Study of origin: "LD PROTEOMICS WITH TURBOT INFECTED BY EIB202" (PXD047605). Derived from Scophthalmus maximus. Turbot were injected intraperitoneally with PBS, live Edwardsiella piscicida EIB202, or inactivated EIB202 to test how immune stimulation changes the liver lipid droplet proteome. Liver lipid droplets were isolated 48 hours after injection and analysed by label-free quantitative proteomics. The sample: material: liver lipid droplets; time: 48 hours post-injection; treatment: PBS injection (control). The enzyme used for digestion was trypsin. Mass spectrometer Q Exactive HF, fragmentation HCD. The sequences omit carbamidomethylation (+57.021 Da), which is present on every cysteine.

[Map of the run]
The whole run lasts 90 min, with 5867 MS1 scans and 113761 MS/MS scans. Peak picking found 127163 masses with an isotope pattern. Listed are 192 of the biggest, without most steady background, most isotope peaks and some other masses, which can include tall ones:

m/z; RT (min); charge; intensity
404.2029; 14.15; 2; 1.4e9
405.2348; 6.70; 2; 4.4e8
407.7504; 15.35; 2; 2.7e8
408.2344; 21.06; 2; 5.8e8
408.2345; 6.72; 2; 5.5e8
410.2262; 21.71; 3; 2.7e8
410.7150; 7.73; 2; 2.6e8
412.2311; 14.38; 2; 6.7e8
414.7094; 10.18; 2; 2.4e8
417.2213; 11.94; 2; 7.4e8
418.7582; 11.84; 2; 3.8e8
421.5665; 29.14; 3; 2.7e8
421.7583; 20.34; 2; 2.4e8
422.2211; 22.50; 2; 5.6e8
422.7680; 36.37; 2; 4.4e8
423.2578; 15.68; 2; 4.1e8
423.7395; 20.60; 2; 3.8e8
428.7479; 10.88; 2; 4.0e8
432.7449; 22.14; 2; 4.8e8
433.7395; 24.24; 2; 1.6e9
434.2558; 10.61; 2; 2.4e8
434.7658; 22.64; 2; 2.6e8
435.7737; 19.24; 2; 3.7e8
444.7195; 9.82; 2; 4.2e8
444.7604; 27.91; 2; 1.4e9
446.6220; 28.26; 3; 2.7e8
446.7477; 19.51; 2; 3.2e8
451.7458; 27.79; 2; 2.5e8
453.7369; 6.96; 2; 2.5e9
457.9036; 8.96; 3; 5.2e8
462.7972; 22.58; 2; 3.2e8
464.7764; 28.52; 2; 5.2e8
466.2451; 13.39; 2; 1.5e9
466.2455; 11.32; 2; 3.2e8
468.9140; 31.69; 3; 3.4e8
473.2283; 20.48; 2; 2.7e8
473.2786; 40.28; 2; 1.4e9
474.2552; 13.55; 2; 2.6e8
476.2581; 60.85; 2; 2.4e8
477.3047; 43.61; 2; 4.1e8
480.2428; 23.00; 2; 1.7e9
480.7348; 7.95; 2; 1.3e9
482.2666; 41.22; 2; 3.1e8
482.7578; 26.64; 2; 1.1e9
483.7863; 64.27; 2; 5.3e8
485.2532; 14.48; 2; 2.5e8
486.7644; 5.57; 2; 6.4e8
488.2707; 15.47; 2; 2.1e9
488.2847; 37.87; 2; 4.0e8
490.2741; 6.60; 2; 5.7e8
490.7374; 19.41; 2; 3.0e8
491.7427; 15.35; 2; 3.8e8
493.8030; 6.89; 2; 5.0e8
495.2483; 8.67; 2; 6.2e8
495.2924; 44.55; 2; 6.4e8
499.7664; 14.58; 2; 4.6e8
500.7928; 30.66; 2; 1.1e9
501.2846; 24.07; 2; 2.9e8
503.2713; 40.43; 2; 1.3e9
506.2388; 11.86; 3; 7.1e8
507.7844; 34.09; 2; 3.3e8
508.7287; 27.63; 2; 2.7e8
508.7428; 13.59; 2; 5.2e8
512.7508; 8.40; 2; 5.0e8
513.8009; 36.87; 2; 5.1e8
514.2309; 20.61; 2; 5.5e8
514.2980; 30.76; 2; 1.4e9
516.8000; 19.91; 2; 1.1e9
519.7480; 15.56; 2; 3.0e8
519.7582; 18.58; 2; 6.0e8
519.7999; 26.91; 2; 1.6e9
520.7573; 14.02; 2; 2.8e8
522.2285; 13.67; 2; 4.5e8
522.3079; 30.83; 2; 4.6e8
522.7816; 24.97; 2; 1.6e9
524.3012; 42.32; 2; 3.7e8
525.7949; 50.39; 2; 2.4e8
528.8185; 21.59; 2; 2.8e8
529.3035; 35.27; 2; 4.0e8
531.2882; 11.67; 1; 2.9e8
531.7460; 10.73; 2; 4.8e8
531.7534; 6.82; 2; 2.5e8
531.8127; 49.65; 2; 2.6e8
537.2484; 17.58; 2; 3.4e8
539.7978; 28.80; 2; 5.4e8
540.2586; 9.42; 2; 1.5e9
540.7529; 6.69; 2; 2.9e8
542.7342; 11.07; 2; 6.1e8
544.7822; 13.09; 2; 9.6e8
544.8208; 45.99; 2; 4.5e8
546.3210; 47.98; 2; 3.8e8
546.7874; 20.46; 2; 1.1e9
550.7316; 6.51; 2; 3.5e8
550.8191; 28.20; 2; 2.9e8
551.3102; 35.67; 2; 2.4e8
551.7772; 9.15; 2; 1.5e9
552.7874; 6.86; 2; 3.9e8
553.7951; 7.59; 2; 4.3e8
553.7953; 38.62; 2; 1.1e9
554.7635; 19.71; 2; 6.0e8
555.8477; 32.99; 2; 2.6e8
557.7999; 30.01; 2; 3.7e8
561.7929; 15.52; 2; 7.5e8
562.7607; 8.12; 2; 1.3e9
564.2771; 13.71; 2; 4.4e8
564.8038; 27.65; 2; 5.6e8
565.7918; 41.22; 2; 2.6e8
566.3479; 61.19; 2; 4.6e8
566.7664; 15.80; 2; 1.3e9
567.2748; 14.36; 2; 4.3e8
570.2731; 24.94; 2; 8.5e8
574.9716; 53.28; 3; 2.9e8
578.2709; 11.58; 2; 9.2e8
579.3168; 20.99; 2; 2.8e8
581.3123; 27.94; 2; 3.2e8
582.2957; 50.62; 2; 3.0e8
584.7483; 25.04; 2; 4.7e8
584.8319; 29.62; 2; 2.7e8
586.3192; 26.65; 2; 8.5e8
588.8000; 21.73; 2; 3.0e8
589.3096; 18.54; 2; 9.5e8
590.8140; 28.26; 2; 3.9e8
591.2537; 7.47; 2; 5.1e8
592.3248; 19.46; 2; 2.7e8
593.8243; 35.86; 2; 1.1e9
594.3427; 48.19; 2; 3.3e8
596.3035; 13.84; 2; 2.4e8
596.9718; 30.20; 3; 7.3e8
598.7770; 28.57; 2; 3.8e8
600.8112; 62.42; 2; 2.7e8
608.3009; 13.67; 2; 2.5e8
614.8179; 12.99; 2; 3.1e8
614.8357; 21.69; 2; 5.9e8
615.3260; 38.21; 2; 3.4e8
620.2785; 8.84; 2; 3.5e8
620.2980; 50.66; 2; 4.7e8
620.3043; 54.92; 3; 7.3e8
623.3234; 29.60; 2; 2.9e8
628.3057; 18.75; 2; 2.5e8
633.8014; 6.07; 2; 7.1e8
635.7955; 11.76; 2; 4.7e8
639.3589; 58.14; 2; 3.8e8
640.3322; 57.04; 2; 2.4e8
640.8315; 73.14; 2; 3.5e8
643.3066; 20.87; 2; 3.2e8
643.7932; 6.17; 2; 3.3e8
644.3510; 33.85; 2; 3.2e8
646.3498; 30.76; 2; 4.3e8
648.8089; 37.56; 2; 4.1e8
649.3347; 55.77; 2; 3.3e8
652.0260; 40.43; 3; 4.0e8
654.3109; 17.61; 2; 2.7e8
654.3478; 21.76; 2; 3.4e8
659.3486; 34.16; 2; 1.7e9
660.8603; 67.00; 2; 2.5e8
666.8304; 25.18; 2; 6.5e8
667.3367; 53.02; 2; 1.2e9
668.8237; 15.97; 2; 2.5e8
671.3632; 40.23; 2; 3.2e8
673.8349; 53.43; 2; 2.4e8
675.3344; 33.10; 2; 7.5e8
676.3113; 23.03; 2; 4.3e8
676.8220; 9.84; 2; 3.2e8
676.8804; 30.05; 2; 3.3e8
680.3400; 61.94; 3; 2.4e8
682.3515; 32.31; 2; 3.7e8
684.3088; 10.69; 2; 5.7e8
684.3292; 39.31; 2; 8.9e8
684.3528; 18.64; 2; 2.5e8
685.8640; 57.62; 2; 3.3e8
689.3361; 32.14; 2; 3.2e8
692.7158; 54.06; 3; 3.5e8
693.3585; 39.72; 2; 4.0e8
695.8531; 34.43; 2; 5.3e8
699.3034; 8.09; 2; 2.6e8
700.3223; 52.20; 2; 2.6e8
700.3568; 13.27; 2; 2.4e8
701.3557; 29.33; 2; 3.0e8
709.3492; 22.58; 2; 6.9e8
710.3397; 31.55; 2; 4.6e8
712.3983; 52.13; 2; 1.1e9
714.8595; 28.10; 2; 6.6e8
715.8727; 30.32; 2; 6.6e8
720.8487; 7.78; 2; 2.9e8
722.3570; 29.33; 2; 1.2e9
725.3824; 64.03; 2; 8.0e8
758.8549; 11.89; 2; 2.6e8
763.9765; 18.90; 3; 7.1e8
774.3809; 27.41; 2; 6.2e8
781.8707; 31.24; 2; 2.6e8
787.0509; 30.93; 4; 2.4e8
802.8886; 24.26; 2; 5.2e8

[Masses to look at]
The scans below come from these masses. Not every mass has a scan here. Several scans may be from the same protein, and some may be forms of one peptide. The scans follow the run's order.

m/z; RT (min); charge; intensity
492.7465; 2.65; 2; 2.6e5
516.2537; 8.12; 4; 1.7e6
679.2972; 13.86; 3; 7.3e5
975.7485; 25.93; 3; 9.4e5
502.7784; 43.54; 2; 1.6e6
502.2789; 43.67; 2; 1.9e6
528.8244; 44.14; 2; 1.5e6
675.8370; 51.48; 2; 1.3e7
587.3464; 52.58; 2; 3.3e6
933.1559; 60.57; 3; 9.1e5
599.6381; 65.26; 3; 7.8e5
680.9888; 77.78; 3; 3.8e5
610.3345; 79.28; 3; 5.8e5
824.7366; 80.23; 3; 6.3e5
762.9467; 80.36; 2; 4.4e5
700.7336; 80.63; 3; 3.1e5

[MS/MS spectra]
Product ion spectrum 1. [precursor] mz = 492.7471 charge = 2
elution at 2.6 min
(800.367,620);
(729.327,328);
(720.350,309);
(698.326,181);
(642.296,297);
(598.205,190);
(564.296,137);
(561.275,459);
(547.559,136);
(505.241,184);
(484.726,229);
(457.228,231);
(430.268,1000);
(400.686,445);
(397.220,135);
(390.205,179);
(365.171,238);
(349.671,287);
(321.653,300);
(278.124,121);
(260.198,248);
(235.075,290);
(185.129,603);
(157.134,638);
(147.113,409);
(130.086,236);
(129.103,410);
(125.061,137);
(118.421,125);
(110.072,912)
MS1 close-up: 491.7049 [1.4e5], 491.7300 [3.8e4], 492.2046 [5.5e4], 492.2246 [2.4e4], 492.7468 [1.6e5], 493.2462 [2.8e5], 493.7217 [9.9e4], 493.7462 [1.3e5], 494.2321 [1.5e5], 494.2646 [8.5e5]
Assignment: ALASHDAGSR 99%
Source protein: Putative cullin-9 (SMAX5B_021171, A0A2U9CDS5)
What each peak is:
immonium H 110.072
a2 157.134
b2 185.129
y6^2 321.653
y7^2 365.171
y4 390.205
y8^2 400.686
y9^2 457.228
y5 505.241
y6 642.296
y7 729.327
y8 800.367

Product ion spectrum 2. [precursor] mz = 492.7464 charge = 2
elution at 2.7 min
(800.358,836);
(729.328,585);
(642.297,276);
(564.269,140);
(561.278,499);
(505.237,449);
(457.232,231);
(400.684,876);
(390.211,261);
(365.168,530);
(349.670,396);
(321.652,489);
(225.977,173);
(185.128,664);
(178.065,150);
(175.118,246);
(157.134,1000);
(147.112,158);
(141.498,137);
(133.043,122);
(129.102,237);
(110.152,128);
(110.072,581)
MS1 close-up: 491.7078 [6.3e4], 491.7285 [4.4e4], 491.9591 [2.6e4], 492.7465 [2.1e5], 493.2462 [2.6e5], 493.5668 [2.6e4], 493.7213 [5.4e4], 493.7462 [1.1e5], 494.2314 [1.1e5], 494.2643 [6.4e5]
The same precursor as scan 1 and at about the same time. Shared peaks include that scan's y5, y6, y6^2, y7, y7^2, y8, y8^2 and y9^2.
Assignment: ALASHDAGSR 99%
Source protein: Putative cullin-9 (SMAX5B_021171, A0A2U9CDS5)
What each peak is:
immonium H 110.072
a2 157.134
y1 175.118
b2 185.128
y6^2 321.652
y7^2 365.168
y4 390.211
y8^2 400.684
y9^2 457.232
y5 505.237
y6 642.297
y7 729.328
y8 800.358

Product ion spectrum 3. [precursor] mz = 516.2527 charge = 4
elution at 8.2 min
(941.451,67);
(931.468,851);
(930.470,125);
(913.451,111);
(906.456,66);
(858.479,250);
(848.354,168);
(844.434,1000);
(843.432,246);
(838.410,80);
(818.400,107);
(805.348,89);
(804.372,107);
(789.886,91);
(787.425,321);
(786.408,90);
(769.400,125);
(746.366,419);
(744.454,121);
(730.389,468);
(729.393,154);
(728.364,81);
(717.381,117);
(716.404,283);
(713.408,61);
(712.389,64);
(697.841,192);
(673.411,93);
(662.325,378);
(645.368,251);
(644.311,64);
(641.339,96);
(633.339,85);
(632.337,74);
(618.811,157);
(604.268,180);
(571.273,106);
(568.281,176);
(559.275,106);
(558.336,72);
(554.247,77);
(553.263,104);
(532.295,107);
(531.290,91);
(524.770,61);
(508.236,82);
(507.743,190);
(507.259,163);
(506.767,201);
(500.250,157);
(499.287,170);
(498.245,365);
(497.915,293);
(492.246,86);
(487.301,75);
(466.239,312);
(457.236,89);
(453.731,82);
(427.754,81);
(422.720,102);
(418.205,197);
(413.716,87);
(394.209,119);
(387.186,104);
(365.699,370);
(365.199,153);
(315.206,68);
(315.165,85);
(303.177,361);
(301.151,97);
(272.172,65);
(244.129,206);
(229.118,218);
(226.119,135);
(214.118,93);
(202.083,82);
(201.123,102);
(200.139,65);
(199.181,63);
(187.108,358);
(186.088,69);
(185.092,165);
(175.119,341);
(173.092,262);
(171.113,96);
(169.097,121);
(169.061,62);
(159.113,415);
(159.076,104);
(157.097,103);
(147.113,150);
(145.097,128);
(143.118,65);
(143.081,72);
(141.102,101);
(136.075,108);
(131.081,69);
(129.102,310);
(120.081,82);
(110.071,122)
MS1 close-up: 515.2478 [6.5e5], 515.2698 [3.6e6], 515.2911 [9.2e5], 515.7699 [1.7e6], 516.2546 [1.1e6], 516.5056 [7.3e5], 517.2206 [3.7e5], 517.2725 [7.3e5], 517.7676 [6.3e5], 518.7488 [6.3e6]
Assignment: LDASPSPASTSAAHQSEHLR 99%
Source protein: Putative cullin-9 (SMAX5B_021171, A0A2U9CDS5)
What each peak is:
immonium H 110.071
y1 175.119
a2 201.123
b2 229.118
b4 387.186
y7^2 453.731
y14^3 497.915
y14^3 iso1 498.245
y9^2 524.770
b6-18 553.263
y16^3 559.275
y10^2 568.281
b6 571.273
y11^2 618.811
y5 641.339
y12^2 662.325
y13^2 697.841
y14^2 746.366
y6 769.400
y15^2 789.886
y16^2 838.410
y7 906.456
Probably co-isolated: VSGGPTLDQR, charge 2, m/z 515.27; its peaks: b2 187.108, b3 244.129, b4 301.151, y2 303.177, y3 418.205, y4 531.290, y5 632.337, y6 729.393, y7 786.408, y8 843.432, y9 930.470

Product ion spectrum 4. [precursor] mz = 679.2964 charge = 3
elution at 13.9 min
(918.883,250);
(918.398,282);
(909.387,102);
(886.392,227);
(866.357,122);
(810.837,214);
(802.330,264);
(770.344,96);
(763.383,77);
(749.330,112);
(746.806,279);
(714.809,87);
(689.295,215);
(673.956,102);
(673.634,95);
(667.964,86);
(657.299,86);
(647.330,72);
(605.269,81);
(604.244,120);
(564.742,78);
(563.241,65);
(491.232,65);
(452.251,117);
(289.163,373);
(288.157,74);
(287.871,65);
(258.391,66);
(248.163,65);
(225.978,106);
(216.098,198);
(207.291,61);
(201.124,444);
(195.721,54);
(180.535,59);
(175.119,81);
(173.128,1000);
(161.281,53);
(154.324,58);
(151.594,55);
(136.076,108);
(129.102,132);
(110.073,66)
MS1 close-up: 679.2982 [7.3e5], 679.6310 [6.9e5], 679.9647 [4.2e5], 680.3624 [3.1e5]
Assignment: SLSQQDGIEQHM(ox)DFDNR 99%
Source protein: Putative cullin-9 (SMAX5B_021171, A0A2U9CDS5)
What each peak is:
immonium H 110.073
a2 173.128
y1 175.119
b2 201.124
internal SQ 216.098
b3 288.157
y2 289.163
y9^2 604.244
y11-64^2 657.299
parent-17^3 673.634
y11^2 689.295
y12-64^2 714.809
y12^2 746.806
y13-17^2 802.330
y13^2 810.837
y14-17^2 866.357
y15-64^2 886.392
y15-18^2 909.387
y15^2 918.398

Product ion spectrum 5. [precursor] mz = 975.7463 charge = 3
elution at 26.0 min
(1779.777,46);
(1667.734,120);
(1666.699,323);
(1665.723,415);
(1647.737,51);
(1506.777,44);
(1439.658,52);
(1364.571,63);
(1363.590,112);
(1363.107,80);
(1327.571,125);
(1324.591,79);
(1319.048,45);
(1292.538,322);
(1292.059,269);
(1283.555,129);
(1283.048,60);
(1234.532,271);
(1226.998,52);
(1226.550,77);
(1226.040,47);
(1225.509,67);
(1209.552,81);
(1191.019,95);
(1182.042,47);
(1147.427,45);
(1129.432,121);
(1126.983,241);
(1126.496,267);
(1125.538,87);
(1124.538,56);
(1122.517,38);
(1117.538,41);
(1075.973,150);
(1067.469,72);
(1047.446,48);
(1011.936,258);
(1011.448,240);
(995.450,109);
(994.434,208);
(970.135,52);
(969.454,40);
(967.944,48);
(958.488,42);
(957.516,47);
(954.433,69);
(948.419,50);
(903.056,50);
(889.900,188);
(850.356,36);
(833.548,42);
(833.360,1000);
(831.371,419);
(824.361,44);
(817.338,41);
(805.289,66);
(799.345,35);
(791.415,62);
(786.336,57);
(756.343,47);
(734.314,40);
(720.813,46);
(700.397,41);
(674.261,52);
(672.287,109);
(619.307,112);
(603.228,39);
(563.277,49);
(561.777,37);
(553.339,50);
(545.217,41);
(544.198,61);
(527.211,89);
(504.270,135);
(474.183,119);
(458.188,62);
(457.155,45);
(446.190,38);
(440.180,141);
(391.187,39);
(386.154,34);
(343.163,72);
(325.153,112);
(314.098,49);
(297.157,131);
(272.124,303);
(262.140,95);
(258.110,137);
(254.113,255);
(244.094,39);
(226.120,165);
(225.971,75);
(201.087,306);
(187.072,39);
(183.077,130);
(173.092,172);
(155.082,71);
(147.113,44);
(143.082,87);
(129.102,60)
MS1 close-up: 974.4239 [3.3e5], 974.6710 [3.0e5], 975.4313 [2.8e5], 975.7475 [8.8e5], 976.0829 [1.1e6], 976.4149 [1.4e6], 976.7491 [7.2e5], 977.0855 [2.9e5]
Assignment: EAAADSETENELPEDDSKYPDDLEDK 99%
Source protein: Putative cullin-9 (SMAX5B_021171, A0A2U9CDS5)
What each peak is:
y1-18 129.102
internal AA 143.082
y1 147.113
a2 173.092
b2-18 183.077
internal AD 187.072
b2 201.087
internal EN 244.094
b3-18 254.113
internal AAD 258.110
y2 262.140
b3 272.124
b4-18 325.153
b4 343.163
y3 391.187
b5-18 440.180
internal DDSK 446.190
internal PEDD 457.155
b5 458.188
internal ETEN 474.183
y4 504.270
b6-18 527.211
b6 545.217
y9^2 561.777
internal PEDDSK 672.287
b7 674.261
y6 734.314
y14-18^2 824.361
y7 831.371
y14^2 833.360
y15^2 889.900
y16^2 954.433
y8 994.434
y17^2 1011.448
y18-17^2 1067.469
y18^2 1075.973
y9 1122.517
y19^2 1126.496
b11-18 1129.432
b11 1147.427
y20^2 1191.019
y10 1209.552
y21-18^2 1225.509
y21^2 1234.532
y22-18^2 1283.048
y22-18^2 iso1 1283.555
y22^2 1292.059
y23-17^2 1319.048
y11 1324.591
y23^2 1327.571
y14 1665.723

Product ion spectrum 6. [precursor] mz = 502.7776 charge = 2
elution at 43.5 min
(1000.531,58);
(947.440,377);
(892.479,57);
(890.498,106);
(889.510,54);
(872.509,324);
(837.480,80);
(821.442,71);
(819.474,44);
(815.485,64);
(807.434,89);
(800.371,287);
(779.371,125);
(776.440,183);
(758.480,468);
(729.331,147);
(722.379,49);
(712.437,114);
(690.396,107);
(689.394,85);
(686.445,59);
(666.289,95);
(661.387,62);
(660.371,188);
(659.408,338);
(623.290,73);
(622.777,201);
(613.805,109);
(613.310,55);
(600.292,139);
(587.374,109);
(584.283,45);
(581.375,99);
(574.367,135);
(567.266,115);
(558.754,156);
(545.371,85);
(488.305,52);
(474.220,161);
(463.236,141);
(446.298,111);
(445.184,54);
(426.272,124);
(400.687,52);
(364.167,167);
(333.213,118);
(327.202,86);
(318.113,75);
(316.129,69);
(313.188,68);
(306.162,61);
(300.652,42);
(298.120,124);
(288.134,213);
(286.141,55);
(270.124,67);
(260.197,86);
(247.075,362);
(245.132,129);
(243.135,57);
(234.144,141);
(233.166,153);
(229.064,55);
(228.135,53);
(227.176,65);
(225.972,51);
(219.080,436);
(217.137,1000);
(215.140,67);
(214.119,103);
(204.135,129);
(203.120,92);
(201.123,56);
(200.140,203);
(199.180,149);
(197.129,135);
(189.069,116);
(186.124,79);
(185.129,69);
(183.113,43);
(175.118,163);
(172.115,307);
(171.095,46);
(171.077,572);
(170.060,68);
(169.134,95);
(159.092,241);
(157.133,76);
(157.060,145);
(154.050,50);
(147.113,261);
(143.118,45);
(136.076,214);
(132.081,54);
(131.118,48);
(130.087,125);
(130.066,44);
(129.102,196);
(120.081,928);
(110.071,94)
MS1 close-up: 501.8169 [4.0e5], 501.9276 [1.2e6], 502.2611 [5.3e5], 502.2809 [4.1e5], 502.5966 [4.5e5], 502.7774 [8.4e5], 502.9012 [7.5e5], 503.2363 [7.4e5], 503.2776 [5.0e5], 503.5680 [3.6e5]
Assignment: MGEVVDILK isolated at M+1 90%
Source protein: Putative cullin-9 (SMAX5B_021171, A0A2U9CDS5)
What each peak is:
y1-18 129.102
y1-17 130.087
y1 147.113
b2 189.069
y2 260.197
b3 318.113
y4 488.305
y5 587.374
y6 686.445
y7 815.485
y8 872.509

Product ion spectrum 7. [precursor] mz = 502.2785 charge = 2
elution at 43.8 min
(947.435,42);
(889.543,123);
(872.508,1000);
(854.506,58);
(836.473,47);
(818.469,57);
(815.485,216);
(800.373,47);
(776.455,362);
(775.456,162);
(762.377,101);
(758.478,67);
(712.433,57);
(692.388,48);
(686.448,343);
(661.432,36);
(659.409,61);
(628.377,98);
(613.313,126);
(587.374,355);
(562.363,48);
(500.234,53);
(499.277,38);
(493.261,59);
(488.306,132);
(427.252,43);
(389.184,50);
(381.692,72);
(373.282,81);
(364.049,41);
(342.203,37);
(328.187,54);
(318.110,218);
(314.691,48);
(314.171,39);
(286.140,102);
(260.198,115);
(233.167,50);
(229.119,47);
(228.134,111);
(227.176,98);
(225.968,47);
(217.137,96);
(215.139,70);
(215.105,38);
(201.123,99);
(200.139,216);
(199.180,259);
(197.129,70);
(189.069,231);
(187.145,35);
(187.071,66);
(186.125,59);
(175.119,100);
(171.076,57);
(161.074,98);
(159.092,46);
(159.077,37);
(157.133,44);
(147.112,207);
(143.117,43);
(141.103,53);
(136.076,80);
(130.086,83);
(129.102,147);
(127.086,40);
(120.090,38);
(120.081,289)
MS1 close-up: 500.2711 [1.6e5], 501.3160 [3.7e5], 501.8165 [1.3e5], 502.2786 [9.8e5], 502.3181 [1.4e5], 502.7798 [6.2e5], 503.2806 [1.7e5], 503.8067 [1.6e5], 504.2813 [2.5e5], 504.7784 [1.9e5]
Assignment: MGEVVDILK 99%
Source protein: Putative cullin-9 (SMAX5B_021171, A0A2U9CDS5)
What each peak is:
y1-18 129.102
y1-17 130.086
y1 147.112
internal GE-28 159.077
a2 161.074
internal GE 187.071
b2 189.069
internal IL-28 199.180
internal EV-28 201.123
internal IL 227.176
internal EV 229.119
y2 260.198
internal GEV 286.140
internal VVD 314.171
b3 318.110
internal EVV 328.187
internal DIL 342.203
y3 373.282
internal VVDI 427.252
y4 488.306
y5 587.374
y6 686.448
y7 815.485
y8-18 854.506
y8 872.508

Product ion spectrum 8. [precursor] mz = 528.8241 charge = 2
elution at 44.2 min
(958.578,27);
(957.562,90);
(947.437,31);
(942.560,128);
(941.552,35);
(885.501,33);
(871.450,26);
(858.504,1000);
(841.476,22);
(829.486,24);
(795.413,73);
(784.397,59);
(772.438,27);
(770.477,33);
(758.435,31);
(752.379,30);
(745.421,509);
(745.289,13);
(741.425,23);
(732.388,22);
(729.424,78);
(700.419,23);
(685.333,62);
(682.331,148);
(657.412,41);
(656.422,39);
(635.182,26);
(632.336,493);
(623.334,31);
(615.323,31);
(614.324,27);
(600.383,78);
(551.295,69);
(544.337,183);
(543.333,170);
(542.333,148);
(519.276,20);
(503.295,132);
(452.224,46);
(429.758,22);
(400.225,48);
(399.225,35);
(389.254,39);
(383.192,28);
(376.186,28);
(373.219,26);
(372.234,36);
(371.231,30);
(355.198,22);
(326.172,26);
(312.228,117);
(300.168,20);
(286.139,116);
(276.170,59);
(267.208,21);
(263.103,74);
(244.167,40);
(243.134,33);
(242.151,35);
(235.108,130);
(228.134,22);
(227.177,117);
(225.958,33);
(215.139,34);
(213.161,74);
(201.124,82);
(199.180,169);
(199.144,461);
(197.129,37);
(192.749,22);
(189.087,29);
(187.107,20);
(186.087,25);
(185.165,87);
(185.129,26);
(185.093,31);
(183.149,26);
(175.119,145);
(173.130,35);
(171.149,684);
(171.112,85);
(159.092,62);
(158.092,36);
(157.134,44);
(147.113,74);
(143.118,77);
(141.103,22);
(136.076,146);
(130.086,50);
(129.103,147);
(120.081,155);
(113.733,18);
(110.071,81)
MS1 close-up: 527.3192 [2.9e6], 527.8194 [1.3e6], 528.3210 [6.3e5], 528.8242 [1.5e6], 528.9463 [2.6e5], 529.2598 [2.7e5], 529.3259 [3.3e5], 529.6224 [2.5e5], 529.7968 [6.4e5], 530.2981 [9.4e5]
Assignment: VVLLENLTR 99%
Source protein: Putative cullin-9 (SMAX5B_021171, A0A2U9CDS5)
What each peak is:
y1-17 158.092
a2 171.149
y1 175.119
internal VL-28 185.165
internal LT-18 197.129
b2 199.144
internal LL-28 199.180
internal VL 213.161
internal LT 215.139
internal LL 227.177
internal NL 228.134
internal LE 243.134
y2 276.170
b3 312.228
y3 389.254
y7^2 429.758
y4 503.295
y5-18 614.324
y5 632.336
y6 745.421
y7-17 841.476
y7 858.504

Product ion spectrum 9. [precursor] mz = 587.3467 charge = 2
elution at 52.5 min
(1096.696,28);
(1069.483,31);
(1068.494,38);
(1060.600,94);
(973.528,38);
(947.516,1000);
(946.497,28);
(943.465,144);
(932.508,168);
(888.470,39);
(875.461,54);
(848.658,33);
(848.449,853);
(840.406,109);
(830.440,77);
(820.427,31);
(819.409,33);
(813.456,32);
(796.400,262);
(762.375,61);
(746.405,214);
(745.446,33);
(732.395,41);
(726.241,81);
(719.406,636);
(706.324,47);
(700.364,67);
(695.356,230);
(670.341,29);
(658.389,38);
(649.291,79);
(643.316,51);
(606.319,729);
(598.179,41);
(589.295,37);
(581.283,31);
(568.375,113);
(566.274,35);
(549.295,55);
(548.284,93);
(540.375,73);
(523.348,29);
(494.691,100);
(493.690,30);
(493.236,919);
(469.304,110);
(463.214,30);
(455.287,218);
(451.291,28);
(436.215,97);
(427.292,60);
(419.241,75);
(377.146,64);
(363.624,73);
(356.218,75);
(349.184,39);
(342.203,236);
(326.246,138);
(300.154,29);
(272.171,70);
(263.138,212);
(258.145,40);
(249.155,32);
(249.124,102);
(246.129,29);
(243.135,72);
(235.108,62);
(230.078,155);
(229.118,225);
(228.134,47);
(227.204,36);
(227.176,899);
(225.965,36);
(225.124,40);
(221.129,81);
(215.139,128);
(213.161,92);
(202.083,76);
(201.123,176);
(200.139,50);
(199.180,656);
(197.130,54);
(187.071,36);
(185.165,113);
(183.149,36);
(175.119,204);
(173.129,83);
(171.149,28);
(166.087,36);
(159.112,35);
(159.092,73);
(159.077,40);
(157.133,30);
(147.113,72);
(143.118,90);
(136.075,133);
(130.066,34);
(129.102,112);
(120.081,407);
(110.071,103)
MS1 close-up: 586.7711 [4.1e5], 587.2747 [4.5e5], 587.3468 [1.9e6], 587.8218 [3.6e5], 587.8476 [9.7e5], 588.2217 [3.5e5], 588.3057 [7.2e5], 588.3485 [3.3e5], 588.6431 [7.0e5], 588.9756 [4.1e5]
Assignment: LLVELLGSSSR 99%
Source protein: Putative cullin-9 (SMAX5B_021171, A0A2U9CDS5)
What each peak is:
y1 175.119
internal LV-28 185.165
a2 199.180
internal VE-28 201.123
internal LV 213.161
internal EL-28 215.139
internal EL-18 225.124
b2 227.176
internal VE 229.118
internal EL 243.135
internal LGS 258.145
b3 326.246
internal LVE 342.203
y3 349.184
internal ELL 356.218
a4 427.292
y4 436.215
b4 455.287
y5 493.236
a5 540.375
b5 568.375
y6-17 589.295
y6 606.319
y7 719.406
y8-18 830.440
y8 848.449
y9 947.516
y10 1060.600

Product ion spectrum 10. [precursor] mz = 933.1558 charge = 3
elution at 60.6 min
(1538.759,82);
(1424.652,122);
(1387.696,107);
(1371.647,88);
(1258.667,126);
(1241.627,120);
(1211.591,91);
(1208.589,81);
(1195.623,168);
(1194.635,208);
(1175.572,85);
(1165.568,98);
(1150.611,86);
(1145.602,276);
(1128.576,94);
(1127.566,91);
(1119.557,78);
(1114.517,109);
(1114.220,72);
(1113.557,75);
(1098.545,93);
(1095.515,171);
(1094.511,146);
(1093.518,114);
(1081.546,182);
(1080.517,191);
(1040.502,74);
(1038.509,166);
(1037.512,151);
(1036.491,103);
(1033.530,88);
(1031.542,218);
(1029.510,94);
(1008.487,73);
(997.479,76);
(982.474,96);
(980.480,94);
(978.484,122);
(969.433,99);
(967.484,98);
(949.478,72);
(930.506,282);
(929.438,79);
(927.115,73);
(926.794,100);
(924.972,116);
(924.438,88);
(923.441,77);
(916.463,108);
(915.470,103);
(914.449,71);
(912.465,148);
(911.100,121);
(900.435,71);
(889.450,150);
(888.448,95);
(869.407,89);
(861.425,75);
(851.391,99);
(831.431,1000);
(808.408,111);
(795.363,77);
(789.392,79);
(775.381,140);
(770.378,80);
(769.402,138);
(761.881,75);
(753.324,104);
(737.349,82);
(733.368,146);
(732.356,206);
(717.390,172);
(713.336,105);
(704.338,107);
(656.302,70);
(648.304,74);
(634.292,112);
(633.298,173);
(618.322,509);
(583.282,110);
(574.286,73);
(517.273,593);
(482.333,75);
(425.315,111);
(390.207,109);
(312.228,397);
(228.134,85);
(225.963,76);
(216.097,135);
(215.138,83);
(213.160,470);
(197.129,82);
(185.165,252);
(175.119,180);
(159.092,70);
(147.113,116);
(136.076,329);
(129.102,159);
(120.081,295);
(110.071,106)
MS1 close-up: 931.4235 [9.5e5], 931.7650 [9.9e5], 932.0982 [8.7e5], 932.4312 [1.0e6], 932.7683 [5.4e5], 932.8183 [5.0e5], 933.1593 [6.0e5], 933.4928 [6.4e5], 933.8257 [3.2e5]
Assignment: VLVLGGDDPTNINTELNTVNVTPSASR isolated at M+1 98%
Source protein: Putative cullin-9 (SMAX5B_021171, A0A2U9CDS5)
What each peak is:
y1 175.119
a2 185.165
b2 213.160
internal TN 216.097
internal NI 228.134
b3 312.228
b4 425.315
b5 482.333
y5 517.273
y6 618.322
y7 717.390
b8 769.402
y8 831.431
y17^2 915.470
y9 930.506
y10 1031.542
b11 1081.546
y11-18 1127.566
y11-17 1128.576
y11 1145.602
b12 1194.635
y12-17 1241.627
y12 1258.667
y13 1387.696
b15 1538.759

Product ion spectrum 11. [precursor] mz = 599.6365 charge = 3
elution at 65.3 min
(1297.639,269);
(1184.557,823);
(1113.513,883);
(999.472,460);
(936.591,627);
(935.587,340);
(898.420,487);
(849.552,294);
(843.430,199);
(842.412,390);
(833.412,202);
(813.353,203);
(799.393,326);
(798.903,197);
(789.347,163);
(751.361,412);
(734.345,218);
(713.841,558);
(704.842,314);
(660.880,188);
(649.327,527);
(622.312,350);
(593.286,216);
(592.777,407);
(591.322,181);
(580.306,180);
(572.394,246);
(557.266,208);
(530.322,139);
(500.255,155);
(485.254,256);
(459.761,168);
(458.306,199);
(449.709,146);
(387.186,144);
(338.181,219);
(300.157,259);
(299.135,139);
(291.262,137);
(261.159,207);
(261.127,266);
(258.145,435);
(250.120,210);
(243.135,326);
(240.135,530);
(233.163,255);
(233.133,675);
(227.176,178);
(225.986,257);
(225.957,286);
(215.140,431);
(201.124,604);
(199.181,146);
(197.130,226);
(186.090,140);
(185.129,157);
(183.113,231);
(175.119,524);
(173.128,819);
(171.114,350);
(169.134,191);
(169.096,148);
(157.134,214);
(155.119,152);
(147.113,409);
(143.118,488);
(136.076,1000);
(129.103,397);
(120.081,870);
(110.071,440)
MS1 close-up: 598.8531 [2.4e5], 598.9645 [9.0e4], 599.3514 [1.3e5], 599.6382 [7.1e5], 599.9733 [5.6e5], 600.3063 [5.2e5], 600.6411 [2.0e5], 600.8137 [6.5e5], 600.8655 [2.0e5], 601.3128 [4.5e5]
Assignment: LSGLELANTFEHFYR 99%
Source protein: Putative cullin-9 (SMAX5B_021171, A0A2U9CDS5)
What each peak is:
immonium H 110.071
immonium F 120.081
immonium Y 136.076
internal GL-28 143.118
internal LA-28 157.134
internal GL 171.114
a2 173.128
y1 175.119
b2-18 183.113
internal LA 185.129
internal AN 186.090
b2 201.124
internal LE-28 215.140
b3-18 240.135
internal LE 243.135
b3 258.145
internal GLE 300.157
y2 338.181
internal SGLE 387.186
y6^2 449.709
y3 485.254
y8^2 557.266
y9^2 592.777
y4 622.312
y10^2 649.327
y11-18^2 704.842
y11^2 713.841
y5 751.361
y13^2 798.903
y14-18^2 833.412
y14^2 842.412
y6 898.420
y7 999.472
y8 1113.513
y9 1184.557
y10 1297.639

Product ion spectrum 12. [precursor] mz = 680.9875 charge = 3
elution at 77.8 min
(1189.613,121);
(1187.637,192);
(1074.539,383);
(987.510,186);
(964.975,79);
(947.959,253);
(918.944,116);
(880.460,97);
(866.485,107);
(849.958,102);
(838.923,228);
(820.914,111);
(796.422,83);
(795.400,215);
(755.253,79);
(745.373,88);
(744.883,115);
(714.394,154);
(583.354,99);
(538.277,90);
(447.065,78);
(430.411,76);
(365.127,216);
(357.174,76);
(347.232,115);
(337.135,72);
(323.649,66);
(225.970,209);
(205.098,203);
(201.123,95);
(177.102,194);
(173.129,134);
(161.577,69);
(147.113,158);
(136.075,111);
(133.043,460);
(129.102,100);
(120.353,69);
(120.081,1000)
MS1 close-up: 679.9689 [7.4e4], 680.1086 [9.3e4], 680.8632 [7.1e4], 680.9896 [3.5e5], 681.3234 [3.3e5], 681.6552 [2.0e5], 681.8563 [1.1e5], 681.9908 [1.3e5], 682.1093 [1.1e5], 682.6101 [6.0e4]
Assignment: FGCSTSDVLSCIMHVISK 99%
Source protein: Putative cullin-9 (SMAX5B_021171, A0A2U9CDS5)
What each peak is:
immonium F 120.081
y1-18 129.102
immonium C(cam) 133.043
y1 147.113
internal LS-28 173.129
a2 177.102
internal LS 201.123
b2 205.098
a3 337.135
y3 347.232
b3 365.127
y5 583.354
y6 714.394
y13^2 744.883
b7 755.253
y14^2 795.400
y15^2 838.923
y16^2 918.944
y8 987.510
y9 1074.539
y10 1187.637

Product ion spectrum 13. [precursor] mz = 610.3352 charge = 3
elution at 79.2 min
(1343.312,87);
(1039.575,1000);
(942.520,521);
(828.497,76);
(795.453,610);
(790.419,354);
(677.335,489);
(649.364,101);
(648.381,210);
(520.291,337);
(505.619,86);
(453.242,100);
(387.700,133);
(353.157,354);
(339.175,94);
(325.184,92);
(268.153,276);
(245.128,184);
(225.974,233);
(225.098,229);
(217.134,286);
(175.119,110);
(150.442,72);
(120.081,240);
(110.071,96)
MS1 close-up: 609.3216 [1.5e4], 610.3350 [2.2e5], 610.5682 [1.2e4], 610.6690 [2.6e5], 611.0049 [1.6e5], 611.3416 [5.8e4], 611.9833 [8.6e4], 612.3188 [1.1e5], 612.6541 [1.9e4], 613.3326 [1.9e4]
Assignment: SHQPINIPFFNVFLR 99%
Source protein: Putative cullin-9 (SMAX5B_021171, A0A2U9CDS5)
What each peak is:
immonium H 110.071
immonium F 120.081
y1 175.119
internal PF-28 217.134
b2 225.098
internal PF 245.128
b6^2 339.175
b3 353.157
y8^2 520.291
y5 648.381
b6 677.335
b7 790.419
y6 795.453
y7 942.520
y8 1039.575

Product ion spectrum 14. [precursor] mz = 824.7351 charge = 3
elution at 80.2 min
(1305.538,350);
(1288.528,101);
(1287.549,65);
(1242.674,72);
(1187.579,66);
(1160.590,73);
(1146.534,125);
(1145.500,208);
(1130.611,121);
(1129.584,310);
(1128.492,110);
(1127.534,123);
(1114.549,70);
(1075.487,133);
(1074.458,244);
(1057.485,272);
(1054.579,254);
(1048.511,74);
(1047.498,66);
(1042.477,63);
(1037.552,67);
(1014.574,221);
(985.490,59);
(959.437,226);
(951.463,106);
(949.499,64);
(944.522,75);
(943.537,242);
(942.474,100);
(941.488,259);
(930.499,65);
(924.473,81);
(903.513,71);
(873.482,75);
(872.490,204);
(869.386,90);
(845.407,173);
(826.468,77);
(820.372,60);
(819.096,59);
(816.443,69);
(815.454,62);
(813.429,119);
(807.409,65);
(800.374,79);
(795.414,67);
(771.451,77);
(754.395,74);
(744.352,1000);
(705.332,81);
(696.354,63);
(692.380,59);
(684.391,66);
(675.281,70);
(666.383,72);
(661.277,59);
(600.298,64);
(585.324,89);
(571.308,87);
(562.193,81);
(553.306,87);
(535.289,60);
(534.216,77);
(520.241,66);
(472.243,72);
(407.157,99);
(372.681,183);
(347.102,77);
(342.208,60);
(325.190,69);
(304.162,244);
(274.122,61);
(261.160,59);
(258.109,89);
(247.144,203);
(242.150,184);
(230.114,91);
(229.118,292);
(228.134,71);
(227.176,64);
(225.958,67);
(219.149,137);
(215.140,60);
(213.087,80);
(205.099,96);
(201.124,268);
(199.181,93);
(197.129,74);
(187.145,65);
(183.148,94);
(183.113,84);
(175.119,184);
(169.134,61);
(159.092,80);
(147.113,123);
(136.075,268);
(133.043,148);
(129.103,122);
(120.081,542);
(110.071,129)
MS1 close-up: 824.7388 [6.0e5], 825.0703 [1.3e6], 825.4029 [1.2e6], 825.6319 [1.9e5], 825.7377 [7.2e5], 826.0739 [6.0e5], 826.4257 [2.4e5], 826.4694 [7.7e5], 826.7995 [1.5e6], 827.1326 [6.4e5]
Assignment: EVIQTLEQLLCADNTPLDDER 99%
Source protein: Putative cullin-9 (SMAX5B_021171, A0A2U9CDS5)
What each peak is:
immonium C(cam) 133.043
y1 175.119
internal TL-28 187.145
internal TL-18 197.129
internal LL-28 199.181
a2 201.124
internal TL 215.140
internal LL 227.176
b2 229.118
internal QT 230.114
internal IQ 242.150
internal EQ 258.109
internal LC 274.122
y2 304.162
b3 342.208
internal CAD 347.102
y6^2 372.681
internal QTLE 472.243
y4 534.216
b5-18 553.306
b5 571.308
b6-18 666.383
b6 684.391
y6 744.352
b7-18 795.414
b7 813.429
y7 845.407
b8-17 924.473
b8 941.488
y16^2 951.463
y8 959.437
b9-17 1037.552
b9 1054.579
y18-17^2 1057.485
y9 1074.458
y10-17 1128.492
y10 1145.500
y11-17 1288.528
y11 1305.538

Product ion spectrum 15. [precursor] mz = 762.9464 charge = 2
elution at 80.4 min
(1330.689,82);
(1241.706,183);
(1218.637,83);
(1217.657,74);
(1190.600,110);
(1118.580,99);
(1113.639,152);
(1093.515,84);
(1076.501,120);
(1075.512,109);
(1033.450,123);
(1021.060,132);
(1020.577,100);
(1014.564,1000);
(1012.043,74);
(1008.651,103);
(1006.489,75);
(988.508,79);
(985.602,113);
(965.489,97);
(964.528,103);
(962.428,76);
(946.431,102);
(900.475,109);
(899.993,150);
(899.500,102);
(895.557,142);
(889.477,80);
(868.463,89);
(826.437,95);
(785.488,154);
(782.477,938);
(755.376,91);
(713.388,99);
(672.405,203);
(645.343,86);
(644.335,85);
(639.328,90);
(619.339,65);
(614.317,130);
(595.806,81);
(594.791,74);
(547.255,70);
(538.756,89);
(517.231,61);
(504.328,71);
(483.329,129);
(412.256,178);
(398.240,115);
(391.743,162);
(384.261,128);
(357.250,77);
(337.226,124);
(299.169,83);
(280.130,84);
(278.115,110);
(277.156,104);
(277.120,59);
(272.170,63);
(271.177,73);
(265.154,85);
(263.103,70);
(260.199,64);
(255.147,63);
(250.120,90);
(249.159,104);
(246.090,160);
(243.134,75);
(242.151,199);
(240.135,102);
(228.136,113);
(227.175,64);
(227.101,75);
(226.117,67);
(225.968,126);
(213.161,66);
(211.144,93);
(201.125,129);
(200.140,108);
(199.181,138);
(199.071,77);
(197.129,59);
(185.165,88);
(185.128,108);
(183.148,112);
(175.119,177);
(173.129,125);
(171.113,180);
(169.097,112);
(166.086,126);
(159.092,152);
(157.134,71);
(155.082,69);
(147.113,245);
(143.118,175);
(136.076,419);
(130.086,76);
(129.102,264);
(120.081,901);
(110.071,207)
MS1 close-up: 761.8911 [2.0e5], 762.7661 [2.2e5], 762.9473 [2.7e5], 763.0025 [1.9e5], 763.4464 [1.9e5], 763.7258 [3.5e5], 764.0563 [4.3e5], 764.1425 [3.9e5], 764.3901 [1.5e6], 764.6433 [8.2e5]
Assignment: GLLGAVPNAIDLMLK 99%
Source protein: Putative cullin-9 (SMAX5B_021171, A0A2U9CDS5)
What each peak is:
y1-18 129.102
y1-17 130.086
a2 143.118
y1 147.113
b2 171.113
y2 260.199
a5 384.261
b5 412.256
y4 504.328
y5 619.339
y8-18 899.500
y8-17 900.475
y9 1014.564
y10 1113.639
y12 1241.706

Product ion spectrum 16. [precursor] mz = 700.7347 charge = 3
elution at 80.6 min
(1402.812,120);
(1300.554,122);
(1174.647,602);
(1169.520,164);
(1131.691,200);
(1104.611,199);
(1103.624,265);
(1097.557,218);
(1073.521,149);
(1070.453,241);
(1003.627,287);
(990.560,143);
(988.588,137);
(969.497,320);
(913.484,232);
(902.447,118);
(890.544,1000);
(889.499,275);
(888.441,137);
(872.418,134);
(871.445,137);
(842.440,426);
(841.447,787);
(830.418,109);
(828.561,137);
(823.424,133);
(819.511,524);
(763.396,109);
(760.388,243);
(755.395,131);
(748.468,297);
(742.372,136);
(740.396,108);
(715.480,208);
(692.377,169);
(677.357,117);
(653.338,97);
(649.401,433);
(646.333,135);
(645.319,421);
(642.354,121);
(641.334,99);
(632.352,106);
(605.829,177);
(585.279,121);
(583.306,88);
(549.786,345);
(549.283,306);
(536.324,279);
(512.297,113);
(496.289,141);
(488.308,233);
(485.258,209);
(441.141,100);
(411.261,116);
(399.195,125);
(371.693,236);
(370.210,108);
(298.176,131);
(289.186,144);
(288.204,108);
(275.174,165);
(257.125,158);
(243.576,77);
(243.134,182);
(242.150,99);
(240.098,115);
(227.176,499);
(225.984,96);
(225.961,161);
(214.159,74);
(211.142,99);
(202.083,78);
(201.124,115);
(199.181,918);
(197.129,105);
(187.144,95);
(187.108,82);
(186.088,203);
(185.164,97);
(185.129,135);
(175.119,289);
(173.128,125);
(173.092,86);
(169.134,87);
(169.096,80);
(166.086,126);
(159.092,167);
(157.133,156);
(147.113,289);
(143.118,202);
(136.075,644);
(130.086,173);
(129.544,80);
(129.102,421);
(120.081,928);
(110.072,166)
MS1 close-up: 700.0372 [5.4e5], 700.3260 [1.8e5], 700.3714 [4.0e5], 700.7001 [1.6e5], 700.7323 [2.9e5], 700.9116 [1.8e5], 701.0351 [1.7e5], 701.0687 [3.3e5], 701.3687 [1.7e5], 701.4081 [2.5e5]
Assignment: KGGSISDPVQQLAAVLFITR 99%
Source protein: Putative cullin-9 (SMAX5B_021171, A0A2U9CDS5)
What each peak is:
immonium F 120.081
b2-17 169.096
y1 175.119
internal GGS 202.083
internal AAV 242.150
internal QQL 370.210
b8^2 371.693
b10^2 485.258
y4 536.324
b11^2 549.283
b11^2 iso1 549.786
b12^2 605.829
b13^2 641.334
b7 645.319
y5 649.401
b8 742.372
y6 748.468
y7 819.511
b9-18 823.424
b9 841.447
y8 890.544
b10 969.497
y9 1003.627
b11 1097.557
y10 1131.691

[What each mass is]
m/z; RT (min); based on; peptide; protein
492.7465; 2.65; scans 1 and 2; ALASHDAGSR; Putative cullin-9 (A0A2U9CDS5)
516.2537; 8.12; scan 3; LDASPSPASTSAAHQSEHLR; Putative cullin-9 (A0A2U9CDS5)
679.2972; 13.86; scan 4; SLSQQDGIEQHM(ox)DFDNR; Putative cullin-9 (A0A2U9CDS5)
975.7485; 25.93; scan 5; EAAADSETENELPEDDSKYPDDLEDK; Putative cullin-9 (A0A2U9CDS5)
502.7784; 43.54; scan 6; MGEVVDILK isolated at M+1; Putative cullin-9 (A0A2U9CDS5)
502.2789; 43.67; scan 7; MGEVVDILK; Putative cullin-9 (A0A2U9CDS5)
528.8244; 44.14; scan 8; VVLLENLTR; Putative cullin-9 (A0A2U9CDS5)
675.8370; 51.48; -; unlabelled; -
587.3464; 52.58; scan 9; LLVELLGSSSR; Putative cullin-9 (A0A2U9CDS5)
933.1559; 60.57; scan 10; VLVLGGDDPTNINTELNTVNVTPSASR isolated at M+1; Putative cullin-9 (A0A2U9CDS5)
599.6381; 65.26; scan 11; LSGLELANTFEHFYR; Putative cullin-9 (A0A2U9CDS5)
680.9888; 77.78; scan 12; FGCSTSDVLSCIMHVISK; Putative cullin-9 (A0A2U9CDS5)
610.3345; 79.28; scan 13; SHQPINIPFFNVFLR; Putative cullin-9 (A0A2U9CDS5)
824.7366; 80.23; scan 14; EVIQTLEQLLCADNTPLDDER; Putative cullin-9 (A0A2U9CDS5)
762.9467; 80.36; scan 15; GLLGAVPNAIDLMLK; Putative cullin-9 (A0A2U9CDS5)
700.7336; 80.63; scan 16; KGGSISDPVQQLAAVLFITR; Putative cullin-9 (A0A2U9CDS5)

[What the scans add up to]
- Scans 1, 2, 3, 4, 5, 6, 7, 8, 9, 10, 11, 12, 13, 14, 15 and 16: 14 peptides of Putative cullin-9 (SMAX5B_021171, A0A2U9CDS5). These scans cover residues 220-229, 235-251, 313-332, 672-697, 716-744, 772-782, 880-894, 988-1008, 1163-1177, 1257-1292, 1617-1631 and 1933-1950 of its 2538 residues.